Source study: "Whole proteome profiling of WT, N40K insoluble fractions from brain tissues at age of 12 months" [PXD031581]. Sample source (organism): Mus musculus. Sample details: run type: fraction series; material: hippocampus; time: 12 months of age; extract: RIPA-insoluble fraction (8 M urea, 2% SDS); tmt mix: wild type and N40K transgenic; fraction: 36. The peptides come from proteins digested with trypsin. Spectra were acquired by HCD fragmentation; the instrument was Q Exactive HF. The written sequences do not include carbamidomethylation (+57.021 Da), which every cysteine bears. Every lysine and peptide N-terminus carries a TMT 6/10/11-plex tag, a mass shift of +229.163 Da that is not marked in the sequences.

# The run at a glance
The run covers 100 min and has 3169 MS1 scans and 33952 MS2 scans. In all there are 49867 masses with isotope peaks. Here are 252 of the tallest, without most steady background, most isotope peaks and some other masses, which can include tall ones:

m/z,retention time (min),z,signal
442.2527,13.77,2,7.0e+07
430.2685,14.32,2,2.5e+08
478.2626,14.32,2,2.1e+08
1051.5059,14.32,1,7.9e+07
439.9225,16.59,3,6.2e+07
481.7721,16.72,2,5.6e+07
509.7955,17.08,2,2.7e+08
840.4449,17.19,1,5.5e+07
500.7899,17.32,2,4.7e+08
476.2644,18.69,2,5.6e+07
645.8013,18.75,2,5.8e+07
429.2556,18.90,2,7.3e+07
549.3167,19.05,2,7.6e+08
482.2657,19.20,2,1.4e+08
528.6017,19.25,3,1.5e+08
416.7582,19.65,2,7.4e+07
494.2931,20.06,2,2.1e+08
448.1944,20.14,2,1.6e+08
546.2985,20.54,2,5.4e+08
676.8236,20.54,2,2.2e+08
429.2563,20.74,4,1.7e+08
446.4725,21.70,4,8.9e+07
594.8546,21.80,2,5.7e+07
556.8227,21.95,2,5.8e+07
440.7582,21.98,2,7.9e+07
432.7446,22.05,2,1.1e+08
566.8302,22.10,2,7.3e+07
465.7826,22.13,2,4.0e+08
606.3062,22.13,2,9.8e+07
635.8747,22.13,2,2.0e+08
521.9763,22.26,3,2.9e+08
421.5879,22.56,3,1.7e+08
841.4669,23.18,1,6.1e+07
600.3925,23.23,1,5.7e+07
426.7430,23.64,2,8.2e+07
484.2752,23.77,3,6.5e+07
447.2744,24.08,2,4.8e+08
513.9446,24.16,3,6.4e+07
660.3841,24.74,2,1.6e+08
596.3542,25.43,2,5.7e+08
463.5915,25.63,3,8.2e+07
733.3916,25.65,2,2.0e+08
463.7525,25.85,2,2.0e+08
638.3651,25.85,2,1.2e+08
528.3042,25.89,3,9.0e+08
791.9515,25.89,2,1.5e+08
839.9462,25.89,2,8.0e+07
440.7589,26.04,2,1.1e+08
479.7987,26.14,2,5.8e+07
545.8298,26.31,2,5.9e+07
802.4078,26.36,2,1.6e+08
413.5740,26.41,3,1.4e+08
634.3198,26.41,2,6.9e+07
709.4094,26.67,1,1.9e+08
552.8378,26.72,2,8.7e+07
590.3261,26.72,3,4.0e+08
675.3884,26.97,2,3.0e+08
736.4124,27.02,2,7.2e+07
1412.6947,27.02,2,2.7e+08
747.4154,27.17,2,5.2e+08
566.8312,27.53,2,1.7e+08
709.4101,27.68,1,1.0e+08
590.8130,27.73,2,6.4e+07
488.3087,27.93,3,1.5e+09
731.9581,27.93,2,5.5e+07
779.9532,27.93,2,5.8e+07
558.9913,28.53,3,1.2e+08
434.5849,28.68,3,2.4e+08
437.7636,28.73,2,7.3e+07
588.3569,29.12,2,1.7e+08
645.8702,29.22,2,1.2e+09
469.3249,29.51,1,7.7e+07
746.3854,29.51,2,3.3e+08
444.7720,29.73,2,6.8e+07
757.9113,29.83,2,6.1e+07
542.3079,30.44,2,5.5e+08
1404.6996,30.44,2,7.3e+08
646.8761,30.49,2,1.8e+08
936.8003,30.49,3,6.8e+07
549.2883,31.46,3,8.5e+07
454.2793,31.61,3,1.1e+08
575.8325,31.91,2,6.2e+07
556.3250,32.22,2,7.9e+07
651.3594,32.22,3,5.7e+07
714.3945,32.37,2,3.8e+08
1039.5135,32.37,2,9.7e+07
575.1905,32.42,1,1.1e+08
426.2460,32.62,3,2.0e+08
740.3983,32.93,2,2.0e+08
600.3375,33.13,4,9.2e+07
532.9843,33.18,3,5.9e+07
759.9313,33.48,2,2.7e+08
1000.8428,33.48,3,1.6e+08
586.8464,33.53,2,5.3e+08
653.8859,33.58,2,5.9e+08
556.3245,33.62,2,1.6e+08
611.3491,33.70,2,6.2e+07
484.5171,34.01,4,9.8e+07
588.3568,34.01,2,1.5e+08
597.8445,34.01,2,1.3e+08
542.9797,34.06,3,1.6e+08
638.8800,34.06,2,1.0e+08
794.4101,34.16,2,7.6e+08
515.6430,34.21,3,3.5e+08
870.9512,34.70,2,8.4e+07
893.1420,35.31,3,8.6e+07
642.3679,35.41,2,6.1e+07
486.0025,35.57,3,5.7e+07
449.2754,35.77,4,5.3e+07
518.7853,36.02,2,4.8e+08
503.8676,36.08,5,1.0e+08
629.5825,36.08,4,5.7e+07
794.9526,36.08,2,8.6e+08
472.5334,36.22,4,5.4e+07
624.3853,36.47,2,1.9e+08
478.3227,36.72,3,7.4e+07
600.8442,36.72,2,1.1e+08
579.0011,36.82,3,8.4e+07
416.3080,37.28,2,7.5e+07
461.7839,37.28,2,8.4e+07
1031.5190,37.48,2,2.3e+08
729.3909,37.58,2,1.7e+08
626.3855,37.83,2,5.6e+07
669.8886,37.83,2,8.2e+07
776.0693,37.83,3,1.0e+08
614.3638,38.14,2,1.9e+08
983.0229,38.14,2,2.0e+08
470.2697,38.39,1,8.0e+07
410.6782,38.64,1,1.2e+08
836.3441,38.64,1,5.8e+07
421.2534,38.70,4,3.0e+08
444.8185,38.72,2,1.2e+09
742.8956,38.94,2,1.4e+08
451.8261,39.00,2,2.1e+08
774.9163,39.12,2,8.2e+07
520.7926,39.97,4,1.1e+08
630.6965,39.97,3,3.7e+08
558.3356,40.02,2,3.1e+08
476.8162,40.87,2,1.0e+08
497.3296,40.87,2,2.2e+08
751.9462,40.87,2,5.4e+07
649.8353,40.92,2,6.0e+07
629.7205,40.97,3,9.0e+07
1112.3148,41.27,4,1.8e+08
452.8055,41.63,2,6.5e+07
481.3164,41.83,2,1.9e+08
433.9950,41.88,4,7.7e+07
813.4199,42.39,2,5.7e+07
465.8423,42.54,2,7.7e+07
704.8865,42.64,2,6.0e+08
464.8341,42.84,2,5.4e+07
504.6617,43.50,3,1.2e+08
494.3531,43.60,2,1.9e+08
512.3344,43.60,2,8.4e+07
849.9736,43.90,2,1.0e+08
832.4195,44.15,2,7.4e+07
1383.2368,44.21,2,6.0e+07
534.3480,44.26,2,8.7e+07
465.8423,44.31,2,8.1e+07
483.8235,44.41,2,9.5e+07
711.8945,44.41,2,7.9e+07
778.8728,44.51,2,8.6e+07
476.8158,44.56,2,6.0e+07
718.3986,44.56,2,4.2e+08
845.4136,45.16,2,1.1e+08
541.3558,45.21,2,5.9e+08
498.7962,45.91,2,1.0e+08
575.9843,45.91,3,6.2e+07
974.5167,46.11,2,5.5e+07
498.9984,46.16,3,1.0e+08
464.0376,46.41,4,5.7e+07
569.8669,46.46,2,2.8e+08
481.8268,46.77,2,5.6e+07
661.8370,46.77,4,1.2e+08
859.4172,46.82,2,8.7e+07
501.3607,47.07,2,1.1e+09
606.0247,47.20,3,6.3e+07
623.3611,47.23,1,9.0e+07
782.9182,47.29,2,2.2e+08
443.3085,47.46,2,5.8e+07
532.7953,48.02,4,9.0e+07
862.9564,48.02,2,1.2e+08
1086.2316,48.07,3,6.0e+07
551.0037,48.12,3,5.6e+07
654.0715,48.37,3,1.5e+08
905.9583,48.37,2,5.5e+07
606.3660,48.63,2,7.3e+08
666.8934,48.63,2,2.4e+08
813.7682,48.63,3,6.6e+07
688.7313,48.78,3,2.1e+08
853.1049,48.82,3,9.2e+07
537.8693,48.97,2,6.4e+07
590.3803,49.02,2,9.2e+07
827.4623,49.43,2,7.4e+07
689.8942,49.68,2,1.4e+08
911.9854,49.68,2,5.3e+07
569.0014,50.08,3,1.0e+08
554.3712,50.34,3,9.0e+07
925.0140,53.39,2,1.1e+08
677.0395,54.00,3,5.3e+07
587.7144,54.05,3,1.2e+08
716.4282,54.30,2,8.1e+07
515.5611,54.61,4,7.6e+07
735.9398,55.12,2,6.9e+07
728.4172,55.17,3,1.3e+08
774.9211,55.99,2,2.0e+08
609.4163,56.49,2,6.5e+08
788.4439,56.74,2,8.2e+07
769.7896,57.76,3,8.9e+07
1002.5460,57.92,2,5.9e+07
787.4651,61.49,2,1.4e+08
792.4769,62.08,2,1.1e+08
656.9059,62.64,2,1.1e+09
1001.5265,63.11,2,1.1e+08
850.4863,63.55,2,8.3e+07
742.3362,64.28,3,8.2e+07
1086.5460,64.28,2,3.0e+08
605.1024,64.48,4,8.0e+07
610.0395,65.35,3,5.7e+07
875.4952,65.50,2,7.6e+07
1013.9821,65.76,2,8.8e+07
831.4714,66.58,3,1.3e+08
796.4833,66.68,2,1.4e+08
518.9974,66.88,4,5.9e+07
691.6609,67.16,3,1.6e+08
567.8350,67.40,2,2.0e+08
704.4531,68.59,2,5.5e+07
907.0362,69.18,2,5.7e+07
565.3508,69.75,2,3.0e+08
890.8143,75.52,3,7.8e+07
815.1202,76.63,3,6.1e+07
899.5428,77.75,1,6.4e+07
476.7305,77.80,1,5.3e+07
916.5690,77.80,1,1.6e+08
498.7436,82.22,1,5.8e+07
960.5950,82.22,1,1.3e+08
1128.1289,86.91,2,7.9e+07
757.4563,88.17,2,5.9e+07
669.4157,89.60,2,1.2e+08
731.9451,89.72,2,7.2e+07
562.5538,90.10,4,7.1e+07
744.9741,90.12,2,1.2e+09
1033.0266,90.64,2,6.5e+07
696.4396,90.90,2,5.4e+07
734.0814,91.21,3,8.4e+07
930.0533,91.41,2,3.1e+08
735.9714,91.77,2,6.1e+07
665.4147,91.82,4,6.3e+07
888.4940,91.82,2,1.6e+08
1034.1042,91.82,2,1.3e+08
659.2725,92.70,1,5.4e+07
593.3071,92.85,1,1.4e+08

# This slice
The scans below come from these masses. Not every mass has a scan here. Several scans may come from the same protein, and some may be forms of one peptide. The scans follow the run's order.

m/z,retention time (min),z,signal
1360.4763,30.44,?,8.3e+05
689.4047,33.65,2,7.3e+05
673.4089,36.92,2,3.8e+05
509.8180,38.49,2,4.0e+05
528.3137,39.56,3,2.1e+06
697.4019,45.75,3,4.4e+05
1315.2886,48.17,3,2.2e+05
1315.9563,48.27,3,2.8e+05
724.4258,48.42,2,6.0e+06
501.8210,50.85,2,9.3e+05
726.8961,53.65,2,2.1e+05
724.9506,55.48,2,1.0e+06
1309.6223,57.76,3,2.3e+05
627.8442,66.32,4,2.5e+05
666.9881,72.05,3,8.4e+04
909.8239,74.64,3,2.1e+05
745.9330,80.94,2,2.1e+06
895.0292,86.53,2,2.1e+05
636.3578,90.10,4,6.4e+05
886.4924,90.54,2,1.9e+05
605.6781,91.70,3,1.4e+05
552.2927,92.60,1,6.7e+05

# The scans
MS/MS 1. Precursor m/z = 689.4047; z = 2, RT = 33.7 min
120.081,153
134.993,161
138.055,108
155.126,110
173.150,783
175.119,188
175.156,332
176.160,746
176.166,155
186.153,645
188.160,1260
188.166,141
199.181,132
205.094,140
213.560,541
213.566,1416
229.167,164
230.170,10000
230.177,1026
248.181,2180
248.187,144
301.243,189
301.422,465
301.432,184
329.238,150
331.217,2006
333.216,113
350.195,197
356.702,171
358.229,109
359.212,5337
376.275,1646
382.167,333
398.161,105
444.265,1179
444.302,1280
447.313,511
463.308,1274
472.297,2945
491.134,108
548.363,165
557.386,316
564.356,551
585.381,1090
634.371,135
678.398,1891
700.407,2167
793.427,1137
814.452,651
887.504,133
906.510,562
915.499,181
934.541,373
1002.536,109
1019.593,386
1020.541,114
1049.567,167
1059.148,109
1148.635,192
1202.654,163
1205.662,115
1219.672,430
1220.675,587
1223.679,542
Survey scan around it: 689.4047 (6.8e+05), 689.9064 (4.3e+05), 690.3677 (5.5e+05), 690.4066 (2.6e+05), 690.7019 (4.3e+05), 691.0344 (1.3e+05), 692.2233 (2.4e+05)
Explained peaks: cleaved tag 230.170, a1 331.217, b1 359.212, y1 376.275, a2 444.302, y2 463.308, b2 472.297, a3 557.386, y3 564.356, b3 585.381, y4 678.398, b4 700.407, y5 793.427, b5 814.452, a6 887.504, y6 906.510, b6 915.499, b7 1002.536, y7 1019.593
Hits:
1. EIIDNTSK	almost certain

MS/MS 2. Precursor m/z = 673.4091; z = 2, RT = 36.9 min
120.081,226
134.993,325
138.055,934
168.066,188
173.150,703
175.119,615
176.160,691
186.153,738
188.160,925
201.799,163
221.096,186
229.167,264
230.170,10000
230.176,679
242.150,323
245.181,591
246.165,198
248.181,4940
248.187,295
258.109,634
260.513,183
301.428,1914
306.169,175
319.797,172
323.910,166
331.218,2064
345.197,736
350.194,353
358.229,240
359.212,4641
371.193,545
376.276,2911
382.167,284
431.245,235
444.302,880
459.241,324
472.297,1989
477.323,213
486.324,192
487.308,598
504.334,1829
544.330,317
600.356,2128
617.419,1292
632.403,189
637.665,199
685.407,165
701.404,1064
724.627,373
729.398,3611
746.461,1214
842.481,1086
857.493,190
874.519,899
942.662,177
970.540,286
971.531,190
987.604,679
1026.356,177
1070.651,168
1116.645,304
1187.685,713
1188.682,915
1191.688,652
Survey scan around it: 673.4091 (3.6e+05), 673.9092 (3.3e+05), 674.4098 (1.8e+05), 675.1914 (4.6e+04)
Explained peaks: cleaved tag 230.170, internal-IQ 242.150, internal-QE 258.109, a1 331.218, b1 359.212, internal-IQE 371.193, y1 376.276, a2 444.302, b2 472.297, y2-18 486.324, y2-17 487.308, y2 504.334, b3 600.356, y3 617.419, a4 701.404, b4 729.398, y4 746.461, b5 842.481, y5-17 857.493, y5 874.519, b6 970.540, y6 987.604
Hits:
1. EIQEIQK	about even
2. ELQELQK	about even
I/L variants: identical fragment masses.

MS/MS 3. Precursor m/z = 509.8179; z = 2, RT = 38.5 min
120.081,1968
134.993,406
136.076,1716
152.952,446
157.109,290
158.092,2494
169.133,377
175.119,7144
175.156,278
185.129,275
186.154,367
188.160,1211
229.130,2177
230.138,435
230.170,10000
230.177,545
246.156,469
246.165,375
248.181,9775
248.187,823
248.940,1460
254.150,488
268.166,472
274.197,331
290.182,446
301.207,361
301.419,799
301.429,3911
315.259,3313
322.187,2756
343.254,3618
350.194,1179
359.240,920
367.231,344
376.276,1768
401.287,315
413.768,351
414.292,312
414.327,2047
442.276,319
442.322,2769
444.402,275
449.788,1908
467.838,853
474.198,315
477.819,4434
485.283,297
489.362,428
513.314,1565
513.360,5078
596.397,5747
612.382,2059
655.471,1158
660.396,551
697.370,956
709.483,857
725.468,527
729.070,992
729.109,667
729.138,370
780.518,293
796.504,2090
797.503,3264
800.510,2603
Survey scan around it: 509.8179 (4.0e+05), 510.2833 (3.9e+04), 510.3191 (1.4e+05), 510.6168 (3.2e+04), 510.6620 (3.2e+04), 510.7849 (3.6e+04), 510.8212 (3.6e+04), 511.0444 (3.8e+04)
Explained peaks: y1-18 157.109, y1-17 158.092, y1 175.119, y2-17 229.130, cleaved tag 230.170, y2 246.156, a1 315.259, b1 343.254, y3 359.240, a2 414.327, y4-64 442.276, b2 442.322, prec-64^2 477.819, y5-64 513.314, b3 513.360, b4-64 596.397, y6-64 612.382, b4 660.396, b5-64 709.483, b6-64 780.518
Hits:
1. IVAM[+15.9949]IAR	almost certain

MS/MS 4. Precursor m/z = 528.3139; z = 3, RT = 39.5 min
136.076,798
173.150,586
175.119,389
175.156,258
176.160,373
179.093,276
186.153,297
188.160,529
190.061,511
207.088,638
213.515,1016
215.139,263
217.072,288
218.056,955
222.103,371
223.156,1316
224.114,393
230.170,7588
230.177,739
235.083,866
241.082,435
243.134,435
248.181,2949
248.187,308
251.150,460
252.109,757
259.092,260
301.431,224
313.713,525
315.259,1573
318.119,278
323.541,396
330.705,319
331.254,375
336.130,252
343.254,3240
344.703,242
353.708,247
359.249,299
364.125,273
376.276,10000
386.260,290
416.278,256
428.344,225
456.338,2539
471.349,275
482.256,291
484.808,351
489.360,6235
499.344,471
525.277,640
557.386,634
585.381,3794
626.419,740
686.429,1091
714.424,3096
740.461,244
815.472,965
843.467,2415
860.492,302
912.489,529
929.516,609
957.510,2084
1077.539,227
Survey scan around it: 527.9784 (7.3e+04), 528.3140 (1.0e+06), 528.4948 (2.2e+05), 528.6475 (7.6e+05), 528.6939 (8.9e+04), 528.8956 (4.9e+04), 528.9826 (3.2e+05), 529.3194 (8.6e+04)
Explained peaks: internal-LE-28 215.139, internal-HI-28 223.156, internal-NH-28 224.114, cleaved tag 230.170, internal-EE-18 241.082, internal-LE 243.134, internal-HI 251.150, internal-NH 252.109, internal-EE 259.092, y3^2 313.713, a1 315.259, b1 343.254, y1-17 359.249, y1 376.276, a2 428.344, b2 456.338, y2-18 471.349, y2 489.360, a3 557.386, b3 585.381, y3 626.419, a4 686.429, b4 714.424, y4 740.461, a5 815.472, b5 843.467, a6 929.516, b6 957.510, b7-17 1077.539
Hits:
1. ILEEENHIK	almost certain

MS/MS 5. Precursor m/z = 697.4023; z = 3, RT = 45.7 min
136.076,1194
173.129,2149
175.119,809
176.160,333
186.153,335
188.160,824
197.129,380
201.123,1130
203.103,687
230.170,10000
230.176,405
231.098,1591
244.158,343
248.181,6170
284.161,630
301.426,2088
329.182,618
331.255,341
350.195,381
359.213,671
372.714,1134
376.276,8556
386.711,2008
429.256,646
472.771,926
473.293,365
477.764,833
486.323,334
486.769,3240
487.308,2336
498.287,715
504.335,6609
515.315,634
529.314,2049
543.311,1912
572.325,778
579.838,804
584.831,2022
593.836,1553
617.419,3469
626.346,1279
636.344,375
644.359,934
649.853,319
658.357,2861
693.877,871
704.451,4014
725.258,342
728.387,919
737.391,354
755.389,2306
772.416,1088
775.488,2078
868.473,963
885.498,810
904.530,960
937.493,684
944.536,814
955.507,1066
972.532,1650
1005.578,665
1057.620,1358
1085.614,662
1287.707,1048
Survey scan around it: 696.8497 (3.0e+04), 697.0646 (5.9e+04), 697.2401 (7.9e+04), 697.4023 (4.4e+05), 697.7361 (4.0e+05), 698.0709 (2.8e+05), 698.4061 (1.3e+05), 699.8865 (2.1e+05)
Explained peaks: internal-LS-28 173.129, internal-LS 201.123, internal-TE-28 203.103, cleaved tag 230.170, internal-TE 231.098, y2-17^2 244.158, internal-SLQ 329.182, b1 359.213, y1 376.276, b4^2 386.711, b6-18^2 477.764, y2-18 486.323, b6^2 486.769, y2-17 487.308, b2-17 498.287, y2 504.335, b2 515.315, b7^2 543.311, b8-18^2 584.831, b8^2 593.836, y3 617.419, b3-17 626.346, b9^2 658.357, b10^2 693.877, y4 704.451, b11-18^2 728.387, b11^2 737.391, b4-17 755.389, b4 772.416, y5 775.488, b5-17 868.473, b5 885.498, y6 904.530, a6 944.536, b6-17 955.507, b6 972.532, y7 1005.578, a7 1057.620, b7 1085.614
Hits:
1. ERQELSLTEASLQK	almost certain

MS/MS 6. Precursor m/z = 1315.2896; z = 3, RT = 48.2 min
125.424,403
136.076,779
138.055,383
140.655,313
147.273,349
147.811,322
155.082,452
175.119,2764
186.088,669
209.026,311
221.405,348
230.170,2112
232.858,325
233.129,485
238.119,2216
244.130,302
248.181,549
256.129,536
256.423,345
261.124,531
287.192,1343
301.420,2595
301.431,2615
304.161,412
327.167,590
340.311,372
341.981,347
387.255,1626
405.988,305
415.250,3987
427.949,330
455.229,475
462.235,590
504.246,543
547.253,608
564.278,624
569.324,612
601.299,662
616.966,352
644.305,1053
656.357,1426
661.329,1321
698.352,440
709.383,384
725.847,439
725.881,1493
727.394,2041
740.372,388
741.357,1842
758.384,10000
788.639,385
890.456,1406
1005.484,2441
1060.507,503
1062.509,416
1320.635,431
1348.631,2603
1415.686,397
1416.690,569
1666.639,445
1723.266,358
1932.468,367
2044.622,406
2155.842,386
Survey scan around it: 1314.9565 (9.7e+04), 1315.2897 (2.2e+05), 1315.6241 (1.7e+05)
Explained peaks: imm. Y 136.076, internal-PG 155.082, y1 175.119, internal-GQ 186.088, cleaved tag 230.170, internal-PY-28 233.129, internal-PSA-18 238.119, internal-PSA 256.129, internal-PY 261.124, b1 287.192, y2 304.161, internal-PSAA 327.167, a2 387.255, b2 415.250, internal-PPPY 455.229, y4-17 547.253, y4 564.278, b4 569.324, y5-17 644.305, b5 656.357, y5 661.329, b6-18 709.383, b6 727.394, y6-18 740.372, y6-17 741.357, y6 758.384, b7 890.456, b8 1005.484, y9 1060.507, b9 1062.509, a12 1320.635, b12 1348.631, y13 1415.686, y13 iso1 1416.690
Hits:
1. GQPGSAYDGTGQPSAAYLSM[+15.9949]SQGAVANANSTPPPYER selected as M+1	more likely than not
2. GQPGSAYDGTGQP[+15.9949]SAAYLSMSQGAVANANSTPPPYER selected as M+1	less likely
The doubt is over which residue is modified.

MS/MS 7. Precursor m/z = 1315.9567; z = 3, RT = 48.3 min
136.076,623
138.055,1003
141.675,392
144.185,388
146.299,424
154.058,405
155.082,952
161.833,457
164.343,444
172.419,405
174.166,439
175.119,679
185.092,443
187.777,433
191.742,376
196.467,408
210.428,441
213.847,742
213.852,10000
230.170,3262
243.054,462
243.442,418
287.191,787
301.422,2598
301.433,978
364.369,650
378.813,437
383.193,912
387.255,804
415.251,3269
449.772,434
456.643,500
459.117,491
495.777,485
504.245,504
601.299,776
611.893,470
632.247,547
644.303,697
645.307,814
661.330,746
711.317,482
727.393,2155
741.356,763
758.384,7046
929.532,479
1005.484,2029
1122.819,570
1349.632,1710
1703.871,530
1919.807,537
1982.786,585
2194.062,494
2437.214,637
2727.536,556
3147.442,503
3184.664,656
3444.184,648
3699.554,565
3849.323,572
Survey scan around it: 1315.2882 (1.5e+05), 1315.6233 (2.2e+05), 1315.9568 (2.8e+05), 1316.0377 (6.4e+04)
Explained peaks: imm. Y 136.076, y1 175.119, cleaved tag 230.170, b1 287.191, internal-STPP 383.193, a2 387.255, b2 415.251, y5-17 644.303, y5-17 iso1 645.307, y5 661.330, b6 727.393, y6-17 741.356, y6 758.384, b8 1005.484
Hits:
1. GQPGSAYDGTGQPSAAYLSM[+15.9949]SQGAVANANSTPPPYER selected as M+3	less likely
2. GQPGSAYDGTGQP[+15.9949]SAAYLSMSQGAVANANSTPPPYER selected as M+3	less likely
3. GQPGSAYDGTGQ[+0.9840]PSAAYLSM[+15.9949]SQGAVANANSTPPPYER selected as M+2	less likely

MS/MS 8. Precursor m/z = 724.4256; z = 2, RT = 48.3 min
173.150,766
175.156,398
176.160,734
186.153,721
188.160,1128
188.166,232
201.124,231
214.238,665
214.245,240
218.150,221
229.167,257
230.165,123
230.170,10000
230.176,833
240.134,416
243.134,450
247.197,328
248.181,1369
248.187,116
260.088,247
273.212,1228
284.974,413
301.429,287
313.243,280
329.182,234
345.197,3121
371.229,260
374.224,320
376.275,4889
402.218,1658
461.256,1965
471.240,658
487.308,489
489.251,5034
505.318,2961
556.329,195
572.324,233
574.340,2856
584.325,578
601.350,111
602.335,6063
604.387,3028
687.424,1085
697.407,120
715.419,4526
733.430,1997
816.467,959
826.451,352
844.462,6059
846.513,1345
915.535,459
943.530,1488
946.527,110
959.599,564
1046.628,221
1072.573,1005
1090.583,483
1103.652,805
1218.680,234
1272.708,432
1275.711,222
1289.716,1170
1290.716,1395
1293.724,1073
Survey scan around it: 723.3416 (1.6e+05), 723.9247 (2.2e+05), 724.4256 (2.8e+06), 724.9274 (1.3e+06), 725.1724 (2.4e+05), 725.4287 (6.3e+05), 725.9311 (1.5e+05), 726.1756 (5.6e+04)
Explained peaks: internal-SL 201.124, cleaved tag 230.170, internal-LE 243.134, b1 345.197, internal-GSLL 371.229, a2 374.224, y1 376.275, b2 402.218, a3 461.256, b3-18 471.240, y2-18 487.308, b3 489.251, y2 505.318, a4 574.340, b4-18 584.325, b4 602.335, y3 604.387, a5 687.424, b5-18 697.407, b5 715.419, y4 733.430, a6 816.467, b6-18 826.451, b6 844.462, y5 846.513, a7 915.535, b7 943.530, y6 959.599, y7 1046.628, b8 1072.573, y8 1103.652
Hits:
1. DGSLLEVEK	almost certain

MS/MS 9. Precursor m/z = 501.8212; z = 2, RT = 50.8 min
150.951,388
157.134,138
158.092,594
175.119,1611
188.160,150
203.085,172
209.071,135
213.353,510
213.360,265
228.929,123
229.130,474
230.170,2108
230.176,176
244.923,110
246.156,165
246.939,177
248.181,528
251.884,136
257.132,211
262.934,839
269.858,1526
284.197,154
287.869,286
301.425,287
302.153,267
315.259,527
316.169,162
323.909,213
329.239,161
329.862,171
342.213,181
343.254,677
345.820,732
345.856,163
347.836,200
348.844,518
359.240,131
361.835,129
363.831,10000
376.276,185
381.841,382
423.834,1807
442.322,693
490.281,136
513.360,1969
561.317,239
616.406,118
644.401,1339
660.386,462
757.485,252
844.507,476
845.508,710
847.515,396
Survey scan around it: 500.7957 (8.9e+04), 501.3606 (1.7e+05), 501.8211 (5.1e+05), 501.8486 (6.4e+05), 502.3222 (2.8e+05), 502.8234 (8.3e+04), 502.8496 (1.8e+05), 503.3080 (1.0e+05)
Compared with scan 3, the neutral mass is about 15.99 Da lighter. Shared peaks include that scan's b1, b2, b3, y1, y2 and y3. Moved by the same mass: scan 3's b4 to 644.401.
Explained peaks: y1-17 158.092, y1 175.119, y2-17 229.130, cleaved tag 230.170, y2 246.156, internal-VAM 302.153, a1 315.259, internal-AMI 316.169, y3-17 342.213, b1 343.254, y3 359.240, b2 442.322, y4 490.281, b3 513.360, y5 561.317, a4 616.406, b4 644.401, y6 660.386, b5 757.485
Hits:
1. IVAMIAR	almost certain

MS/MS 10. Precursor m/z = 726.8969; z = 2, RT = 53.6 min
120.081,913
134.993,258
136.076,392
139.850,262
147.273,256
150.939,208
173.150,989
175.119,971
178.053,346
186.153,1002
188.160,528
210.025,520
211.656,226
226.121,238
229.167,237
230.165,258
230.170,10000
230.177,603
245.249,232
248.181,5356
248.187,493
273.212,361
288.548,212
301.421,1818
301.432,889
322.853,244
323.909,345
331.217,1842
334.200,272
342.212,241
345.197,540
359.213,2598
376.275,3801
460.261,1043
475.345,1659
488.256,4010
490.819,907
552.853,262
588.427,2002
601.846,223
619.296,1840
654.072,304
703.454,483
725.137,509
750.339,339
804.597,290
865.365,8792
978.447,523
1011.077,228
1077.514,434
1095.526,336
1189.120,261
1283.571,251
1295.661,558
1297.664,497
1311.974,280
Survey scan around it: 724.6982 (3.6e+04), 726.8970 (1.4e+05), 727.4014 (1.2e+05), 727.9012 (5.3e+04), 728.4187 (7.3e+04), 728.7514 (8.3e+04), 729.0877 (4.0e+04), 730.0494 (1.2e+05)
Explained peaks: cleaved tag 230.170, a1 331.217, b1 359.213, y1 376.275, a2 460.261, y2 475.345, b2 488.256, y3 588.427, b3 619.296, y4 703.454, b4 750.339, b5 865.365, b6 978.447, b7 1077.514
Hits:
1. EEMMDIVK	almost certain

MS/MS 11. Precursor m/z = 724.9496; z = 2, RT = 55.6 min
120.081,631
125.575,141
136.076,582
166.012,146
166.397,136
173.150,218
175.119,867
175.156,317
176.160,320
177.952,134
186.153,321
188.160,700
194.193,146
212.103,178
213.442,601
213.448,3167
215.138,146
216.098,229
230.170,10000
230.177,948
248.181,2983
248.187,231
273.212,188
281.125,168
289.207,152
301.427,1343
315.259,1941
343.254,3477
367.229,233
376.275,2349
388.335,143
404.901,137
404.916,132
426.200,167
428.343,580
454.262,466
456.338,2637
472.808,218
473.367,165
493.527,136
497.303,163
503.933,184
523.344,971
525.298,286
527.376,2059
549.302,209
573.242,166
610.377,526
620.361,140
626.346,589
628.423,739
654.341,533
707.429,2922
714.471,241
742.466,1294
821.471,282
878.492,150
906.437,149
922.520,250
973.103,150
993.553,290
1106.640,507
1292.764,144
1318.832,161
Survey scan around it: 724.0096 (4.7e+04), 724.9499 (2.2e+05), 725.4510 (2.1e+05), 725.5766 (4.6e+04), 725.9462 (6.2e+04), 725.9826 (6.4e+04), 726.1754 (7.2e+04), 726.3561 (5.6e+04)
Explained peaks: imm. F 120.081, internal-NP 212.103, internal-TN 216.098, cleaved tag 230.170, a1 315.259, b1 343.254, y1 376.275, a2 428.343, b2 456.338, y2 523.344, b3 527.376, y3 610.377, b4 628.423, y4 707.429, a5 714.471, b5 742.466, y5 821.471, y6 922.520, y7 993.553, y8 1106.640
Hits:
1. LLATNPSFK	almost certain

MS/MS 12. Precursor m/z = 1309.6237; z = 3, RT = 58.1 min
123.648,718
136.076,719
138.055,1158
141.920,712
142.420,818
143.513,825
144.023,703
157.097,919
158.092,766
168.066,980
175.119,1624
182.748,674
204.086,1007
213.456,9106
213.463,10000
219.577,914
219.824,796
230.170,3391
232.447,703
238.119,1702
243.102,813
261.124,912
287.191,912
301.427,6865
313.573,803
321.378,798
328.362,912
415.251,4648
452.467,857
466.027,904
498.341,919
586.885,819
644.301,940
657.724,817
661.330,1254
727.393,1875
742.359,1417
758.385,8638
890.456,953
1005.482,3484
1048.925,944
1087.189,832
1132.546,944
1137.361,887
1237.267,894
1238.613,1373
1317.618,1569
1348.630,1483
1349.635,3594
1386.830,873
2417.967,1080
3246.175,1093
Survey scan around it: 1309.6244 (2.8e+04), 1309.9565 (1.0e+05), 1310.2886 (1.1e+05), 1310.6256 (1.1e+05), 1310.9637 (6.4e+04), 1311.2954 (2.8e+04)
Explained peaks: imm. Y 136.076, y1-17 158.092, y1 175.119, cleaved tag 230.170, b1 287.191, b2 415.251, y5-17 644.301, y5 661.330, b6 727.393, y6 758.385, b7 890.456, b8 1005.482, b12 1348.630
Hits:
1. GQPGSAYDGTGQPSAAYLSMSQGAVANANSTPPPYER	highly likely

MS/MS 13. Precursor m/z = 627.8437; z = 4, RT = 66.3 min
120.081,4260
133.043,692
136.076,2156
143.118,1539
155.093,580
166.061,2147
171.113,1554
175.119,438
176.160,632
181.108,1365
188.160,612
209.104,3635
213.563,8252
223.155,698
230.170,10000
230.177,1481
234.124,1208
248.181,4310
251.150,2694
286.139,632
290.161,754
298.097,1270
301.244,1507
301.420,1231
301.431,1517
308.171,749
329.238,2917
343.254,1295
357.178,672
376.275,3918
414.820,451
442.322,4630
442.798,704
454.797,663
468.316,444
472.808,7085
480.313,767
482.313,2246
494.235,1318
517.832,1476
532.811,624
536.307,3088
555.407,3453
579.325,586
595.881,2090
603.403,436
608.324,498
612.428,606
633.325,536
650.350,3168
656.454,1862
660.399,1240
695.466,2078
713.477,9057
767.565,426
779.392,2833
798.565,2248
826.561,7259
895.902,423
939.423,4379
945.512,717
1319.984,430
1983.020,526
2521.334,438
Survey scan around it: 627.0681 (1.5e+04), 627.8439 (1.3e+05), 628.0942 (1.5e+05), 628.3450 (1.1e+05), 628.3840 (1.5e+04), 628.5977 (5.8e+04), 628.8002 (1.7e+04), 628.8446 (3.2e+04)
Explained peaks: imm. C(cam) 133.043, internal-GL-28 143.118, internal-GL 171.113, internal-HA-28 181.108, internal-HA 209.104, internal-LH-28 223.155, cleaved tag 230.170, internal-LH 251.150, internal-VAD 286.139, internal-HC 298.097, a1 301.244, internal-GLH 308.171, b1 329.238, internal-AVAD 357.178, y1 376.275, b2 442.322, b7^2 482.313, b8^2 517.832, y2 536.307, b3 555.407, y3-17 633.325, y3 650.350, b4 656.454, b11^2 660.399, b5-18 695.466, b5 713.477, y4 779.392, a6 798.565, b6 826.561, y5 939.423
Hits:
1. VLLTGLHAVADIHCENCK	almost certain

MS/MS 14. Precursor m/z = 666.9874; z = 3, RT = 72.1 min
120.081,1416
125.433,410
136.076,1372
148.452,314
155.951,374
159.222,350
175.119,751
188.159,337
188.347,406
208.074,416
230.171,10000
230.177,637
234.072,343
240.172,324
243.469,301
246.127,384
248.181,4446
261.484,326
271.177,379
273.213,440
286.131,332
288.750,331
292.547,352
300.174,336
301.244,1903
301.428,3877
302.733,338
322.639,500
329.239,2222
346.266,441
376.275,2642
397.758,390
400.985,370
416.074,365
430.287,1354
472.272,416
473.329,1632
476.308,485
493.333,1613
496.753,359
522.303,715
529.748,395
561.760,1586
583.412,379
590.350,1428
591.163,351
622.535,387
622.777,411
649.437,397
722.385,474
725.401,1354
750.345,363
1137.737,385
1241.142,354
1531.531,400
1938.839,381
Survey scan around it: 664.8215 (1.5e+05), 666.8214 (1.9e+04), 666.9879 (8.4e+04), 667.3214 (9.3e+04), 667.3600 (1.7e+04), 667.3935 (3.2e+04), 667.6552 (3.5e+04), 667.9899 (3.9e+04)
Explained peaks: -
Hits: no peptide assigned

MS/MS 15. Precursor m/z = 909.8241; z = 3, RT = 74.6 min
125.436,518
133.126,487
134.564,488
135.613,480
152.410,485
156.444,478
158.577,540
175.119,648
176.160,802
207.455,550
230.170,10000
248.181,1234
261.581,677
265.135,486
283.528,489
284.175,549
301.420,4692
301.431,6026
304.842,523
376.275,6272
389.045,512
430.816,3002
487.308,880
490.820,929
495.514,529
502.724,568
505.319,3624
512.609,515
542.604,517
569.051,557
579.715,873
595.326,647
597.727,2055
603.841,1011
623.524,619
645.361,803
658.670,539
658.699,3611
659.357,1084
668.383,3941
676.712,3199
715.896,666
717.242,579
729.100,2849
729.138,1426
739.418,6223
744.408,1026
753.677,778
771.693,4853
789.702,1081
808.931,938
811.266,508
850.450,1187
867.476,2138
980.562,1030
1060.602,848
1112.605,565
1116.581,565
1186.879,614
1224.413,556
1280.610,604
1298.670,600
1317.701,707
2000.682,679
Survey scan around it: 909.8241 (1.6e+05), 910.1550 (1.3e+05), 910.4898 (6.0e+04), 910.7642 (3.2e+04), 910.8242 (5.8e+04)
Explained peaks: cleaved tag 230.170, y1 376.275, y2-18 487.308, y2 505.319, b6^2 595.326, b7^2 659.357, y3 668.383, b8^2 715.896, y4 739.418, b9^2 744.408, b10^2 808.931, y5-17 850.450, y5 867.476, y6 980.562, b5 1060.602, b7 1317.701
Hits:
1. SKEQEEQLGEMIQAYEK	almost certain

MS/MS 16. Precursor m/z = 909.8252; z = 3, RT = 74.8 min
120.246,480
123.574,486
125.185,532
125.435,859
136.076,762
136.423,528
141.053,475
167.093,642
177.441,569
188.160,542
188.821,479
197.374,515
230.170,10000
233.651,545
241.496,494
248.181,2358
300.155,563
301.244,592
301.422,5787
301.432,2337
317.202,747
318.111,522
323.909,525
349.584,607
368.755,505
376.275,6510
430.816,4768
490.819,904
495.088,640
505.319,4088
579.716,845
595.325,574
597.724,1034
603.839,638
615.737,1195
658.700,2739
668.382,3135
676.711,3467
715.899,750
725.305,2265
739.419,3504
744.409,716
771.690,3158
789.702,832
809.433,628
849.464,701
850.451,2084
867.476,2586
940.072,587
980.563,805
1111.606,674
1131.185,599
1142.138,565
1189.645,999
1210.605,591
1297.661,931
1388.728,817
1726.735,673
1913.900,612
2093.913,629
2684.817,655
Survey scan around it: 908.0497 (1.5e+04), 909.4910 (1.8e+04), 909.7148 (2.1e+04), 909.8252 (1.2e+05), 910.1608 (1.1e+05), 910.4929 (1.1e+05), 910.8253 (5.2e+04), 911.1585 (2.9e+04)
The same precursor as scan 15 and at about the same time. The peaks in common include scan 15's b8^2, b9^2, y1, y2, y3, y4, y5 and y6.
Explained peaks: imm. Y 136.076, cleaved tag 230.170, internal-LGE 300.155, b1 317.202, internal-GEM 318.111, y1 376.275, y2 505.319, b6^2 595.325, y3 668.382, b8^2 715.899, y4 739.419, b9^2 744.409, y5-18 849.464, y5-17 850.451, y5 867.476, y6 980.563, y7 1111.606, b6 1189.645, y9 1297.661
Hits:
1. SKEQEEQLGEMIQAYEK	almost certain

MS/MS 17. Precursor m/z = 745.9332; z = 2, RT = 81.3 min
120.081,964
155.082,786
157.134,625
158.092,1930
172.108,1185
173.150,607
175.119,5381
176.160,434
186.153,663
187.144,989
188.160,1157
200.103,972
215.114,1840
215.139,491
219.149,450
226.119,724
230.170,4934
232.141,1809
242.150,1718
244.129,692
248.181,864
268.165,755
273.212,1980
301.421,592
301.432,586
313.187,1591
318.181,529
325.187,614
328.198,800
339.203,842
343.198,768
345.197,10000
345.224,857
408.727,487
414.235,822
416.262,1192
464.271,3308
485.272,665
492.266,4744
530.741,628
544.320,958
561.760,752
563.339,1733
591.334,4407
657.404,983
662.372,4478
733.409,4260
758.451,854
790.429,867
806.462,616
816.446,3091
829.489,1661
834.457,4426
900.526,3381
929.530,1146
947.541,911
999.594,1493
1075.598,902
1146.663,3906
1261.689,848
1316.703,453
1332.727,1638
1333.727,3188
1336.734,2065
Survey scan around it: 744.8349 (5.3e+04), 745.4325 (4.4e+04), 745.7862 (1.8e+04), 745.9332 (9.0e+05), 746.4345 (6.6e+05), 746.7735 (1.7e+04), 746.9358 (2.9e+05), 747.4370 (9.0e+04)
Explained peaks: imm. F 120.081, y1-17 158.092, internal-QA-28 172.108, y1 175.119, internal-TI-28 187.144, internal-QA 200.103, y2-17 215.114, internal-TI 215.139, internal-AAT-18 226.119, cleaved tag 230.170, y2 232.141, internal-IQ 242.150, internal-AAT 244.129, internal-IQA 313.187, internal-FVA 318.181, internal-TIQ-18 325.187, y3-17 328.198, internal-TIQ 343.198, b1 345.197, y3 345.224, internal-ATIQ 414.235, y4 416.262, a2 464.271, b2 492.266, y5 544.320, a3 563.339, b3 591.334, y6 657.404, b4 662.372, b5 733.409, y7 758.451, a6 806.462, b6-18 816.446, y8 829.489, b6 834.457, y9 900.526, b7-18 929.530, b7 947.541, y10 999.594, b8 1075.598, y11 1146.663
Hits:
1. DFVAATIQAIGR	almost certain

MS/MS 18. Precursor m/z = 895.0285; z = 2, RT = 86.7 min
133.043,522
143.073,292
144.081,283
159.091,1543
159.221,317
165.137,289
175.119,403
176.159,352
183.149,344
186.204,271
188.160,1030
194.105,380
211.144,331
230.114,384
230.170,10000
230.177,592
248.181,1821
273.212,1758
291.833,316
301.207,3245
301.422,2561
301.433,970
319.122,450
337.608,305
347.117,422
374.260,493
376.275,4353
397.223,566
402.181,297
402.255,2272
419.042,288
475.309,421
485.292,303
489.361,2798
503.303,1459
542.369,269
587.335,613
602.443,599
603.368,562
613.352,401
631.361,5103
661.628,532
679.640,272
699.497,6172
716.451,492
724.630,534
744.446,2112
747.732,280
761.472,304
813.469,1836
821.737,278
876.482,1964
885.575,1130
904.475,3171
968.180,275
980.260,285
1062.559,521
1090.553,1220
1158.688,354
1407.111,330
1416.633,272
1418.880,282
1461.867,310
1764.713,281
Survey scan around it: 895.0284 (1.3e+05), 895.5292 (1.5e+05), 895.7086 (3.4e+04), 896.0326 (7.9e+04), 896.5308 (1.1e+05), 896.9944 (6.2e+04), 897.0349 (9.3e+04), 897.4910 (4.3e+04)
Explained peaks: imm. C(cam) 133.043, imm. W 159.091, internal-PL-28 183.149, internal-PL 211.144, internal-TQ 230.114, cleaved tag 230.170, a1 273.212, b1 301.207, internal-CW-28 319.122, internal-CW 347.117, a2 374.260, y1 376.275, internal-WPL 397.223, internal-QLC 402.181, b2 402.255, a3 475.309, b3-18 485.292, y2 489.361, b3 503.303, y3 602.443, a4 603.368, b4-18 613.352, b4 631.361, y4 699.497, a5 716.451, b5 744.446, a6 876.482, y5 885.575, b6 904.475, a7 1062.559, b7 1090.553, y7 1158.688
Hits:
1. ATTQLCWPLLK	almost certain

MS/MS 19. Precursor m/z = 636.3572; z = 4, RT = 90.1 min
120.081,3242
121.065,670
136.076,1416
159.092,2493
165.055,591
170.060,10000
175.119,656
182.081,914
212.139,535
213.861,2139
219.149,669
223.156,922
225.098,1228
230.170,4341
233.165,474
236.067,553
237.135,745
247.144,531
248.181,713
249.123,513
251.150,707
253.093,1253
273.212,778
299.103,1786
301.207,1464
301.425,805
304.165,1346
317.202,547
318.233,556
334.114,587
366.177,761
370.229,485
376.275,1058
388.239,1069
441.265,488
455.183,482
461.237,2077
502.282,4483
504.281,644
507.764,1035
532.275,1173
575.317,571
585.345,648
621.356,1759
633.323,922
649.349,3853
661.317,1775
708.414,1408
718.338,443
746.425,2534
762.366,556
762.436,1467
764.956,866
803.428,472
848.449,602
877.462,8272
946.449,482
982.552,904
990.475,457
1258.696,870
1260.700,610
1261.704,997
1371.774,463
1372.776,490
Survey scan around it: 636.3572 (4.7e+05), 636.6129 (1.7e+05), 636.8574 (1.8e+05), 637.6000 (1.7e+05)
Explained peaks: imm. F 120.081, cleaved tag 230.170, internal-FVG 304.165, b1 317.202, internal-LDH 366.177, b2-18 370.229, y1 376.275, b2 388.239, b3 502.282, b7^2 507.764, y9^2 585.345, a4 621.356, b4 649.349, y11^2 708.414, y5 746.425, b5 762.436, y12^2 764.956, b6 877.462, y7-17 982.552
Hits:
1. SANFLDHLFVGIPRPSGEK	highly likely

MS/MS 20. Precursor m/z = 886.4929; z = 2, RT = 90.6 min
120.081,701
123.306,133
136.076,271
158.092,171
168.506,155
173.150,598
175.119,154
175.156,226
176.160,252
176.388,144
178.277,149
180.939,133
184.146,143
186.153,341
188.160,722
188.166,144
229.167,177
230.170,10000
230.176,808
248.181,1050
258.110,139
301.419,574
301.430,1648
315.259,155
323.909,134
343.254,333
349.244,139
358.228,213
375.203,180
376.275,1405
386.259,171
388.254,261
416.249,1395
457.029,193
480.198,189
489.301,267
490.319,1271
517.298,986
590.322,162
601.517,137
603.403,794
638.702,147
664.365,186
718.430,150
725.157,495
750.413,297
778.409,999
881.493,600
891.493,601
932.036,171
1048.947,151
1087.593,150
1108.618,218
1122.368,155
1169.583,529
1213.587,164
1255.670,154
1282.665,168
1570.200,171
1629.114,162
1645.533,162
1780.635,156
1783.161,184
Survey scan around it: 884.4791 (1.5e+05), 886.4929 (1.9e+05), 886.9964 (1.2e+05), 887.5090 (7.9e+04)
Explained peaks: imm. F 120.081, imm. Y 136.076, cleaved tag 230.170, internal-FNL 375.203, y1 376.275, a1 388.254, b1 416.249, a2 489.301, y2 490.319, b2 517.298, y3 603.403, b3 664.365, y4 718.430, a4 750.413, b4 778.409, y5 881.493, b5 891.493, y7 1108.618, b7 1169.583, b8 1282.665
Hits:
1. WTFNLYDINK	almost certain

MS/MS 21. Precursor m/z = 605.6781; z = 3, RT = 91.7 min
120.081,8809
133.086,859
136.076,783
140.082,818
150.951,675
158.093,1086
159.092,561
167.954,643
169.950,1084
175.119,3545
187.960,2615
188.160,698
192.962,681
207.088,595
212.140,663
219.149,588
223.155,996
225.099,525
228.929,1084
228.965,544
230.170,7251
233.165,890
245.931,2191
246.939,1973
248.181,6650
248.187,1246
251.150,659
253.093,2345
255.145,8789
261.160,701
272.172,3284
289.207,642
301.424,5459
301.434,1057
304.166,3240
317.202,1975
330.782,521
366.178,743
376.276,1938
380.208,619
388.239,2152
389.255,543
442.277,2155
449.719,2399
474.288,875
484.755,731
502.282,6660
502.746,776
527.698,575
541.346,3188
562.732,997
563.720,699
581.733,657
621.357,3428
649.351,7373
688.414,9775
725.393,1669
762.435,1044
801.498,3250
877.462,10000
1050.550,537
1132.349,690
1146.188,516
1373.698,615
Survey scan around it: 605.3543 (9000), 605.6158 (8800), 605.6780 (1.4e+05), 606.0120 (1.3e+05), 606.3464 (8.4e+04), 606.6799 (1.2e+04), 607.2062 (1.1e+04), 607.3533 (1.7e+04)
Compared with scan 19, the neutral mass is about 727.39 Da lighter. The peaks in common include scan 19's b1, b2, b3, b4, b5 and b6.
Explained peaks: imm. F 120.081, y1-17 158.093, y1 175.119, internal-HL-28 223.155, internal-DH-28 225.099, cleaved tag 230.170, internal-FL-28 233.165, internal-HL 251.150, internal-DH 253.093, y2-17 255.145, internal-FL 261.160, y2 272.172, a1 289.207, internal-FVG 304.166, b1 317.202, internal-LDH 366.178, b2 388.239, y4 442.277, a3 474.288, b3 502.282, y5 541.346, a4 621.357, b4 649.351, y6 688.414, b5 762.435, y7 801.498, b6 877.462
Hits:
1. SANFLDHLFVGIPR	almost certain

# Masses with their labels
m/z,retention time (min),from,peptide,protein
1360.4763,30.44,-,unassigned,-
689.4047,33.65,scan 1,EIIDNTSK,Myo10
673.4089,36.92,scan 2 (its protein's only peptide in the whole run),EIQEIQK (I or L uncertain),Dync2i1 (or a close relative) (rests on one peptide)
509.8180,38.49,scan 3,IVAM[+15.9949]IAR,Ap3b2
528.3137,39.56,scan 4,ILEEENHIK,Xpo5
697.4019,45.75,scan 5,ERQELSLTEASLQK,Myo10
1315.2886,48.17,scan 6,GQPGSAYDGTGQPSAAYLSM[+15.9949]SQGAVANANSTPPPYER selected as M+1 (site uncertain),Rbm14
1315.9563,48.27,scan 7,GQPGSAYDGTGQPSAAYLSM[+15.9949]SQGAVANANSTPPPYER selected as M+3 (only a guess),"Rbm14, if the peptide is right"
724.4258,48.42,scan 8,DGSLLEVEK,Tbkbp1
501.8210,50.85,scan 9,IVAMIAR,Ap3b2
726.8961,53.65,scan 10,EEMMDIVK,Kcnip1
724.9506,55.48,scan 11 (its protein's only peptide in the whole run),LLATNPSFK,Arhgef26 (rests on one peptide)
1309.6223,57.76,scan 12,GQPGSAYDGTGQPSAAYLSMSQGAVANANSTPPPYER,Rbm14
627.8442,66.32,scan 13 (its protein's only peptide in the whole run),VLLTGLHAVADIHCENCK,Ypel3 (rests on one peptide)
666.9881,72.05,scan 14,unassigned,-
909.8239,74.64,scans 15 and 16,SKEQEEQLGEMIQAYEK,Tbkbp1
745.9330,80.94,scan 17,DFVAATIQAIGR,Ap3b2
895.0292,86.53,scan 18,ATTQLCWPLLK,Xpo5
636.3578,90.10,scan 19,SANFLDHLFVGIPRPSGEK,Itfg1
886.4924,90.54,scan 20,WTFNLYDINK,Kcnip1
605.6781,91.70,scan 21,SANFLDHLFVGIPR,Itfg1
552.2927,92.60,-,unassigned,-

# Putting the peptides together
- Scans 1 and 5: 2 peptides of Unconventional myosin-X (Myo10, F8VQB6). These scans cover residues 904-917 and 1272-1279 of its 2062 residues.
- Scans 3, 9 and 17: 2 peptides of AP-3 complex subunit beta-2 (Ap3b2, Q9JME5). These scans cover residues 61-67 and 424-435 of its 1082 residues.
- Scans 4 and 18: 2 peptides of Exportin-5 (Xpo5, Q924C1). These scans cover residues 105-113 and 1047-1057 of its 1204 residues.
- Scans 8, 15 and 16: 2 peptides of TANK-binding kinase 1-binding protein 1 (Tbkbp1, A2A9T0). These scans cover residues 95-103 and 120-136 of its 611 residues.
- Scans 10 and 20: 2 peptides of A-type potassium channel modulatory protein KCNIP1 (Kcnip1, Q9JJ57). These scans cover residues 140-149 and 156-163 of its 227 residues.
- Scans 19 and 21: 2 peptides of T-cell immunomodulatory protein (Itfg1, Q99KW9). These scans cover residues 506-524 of its 610 residues.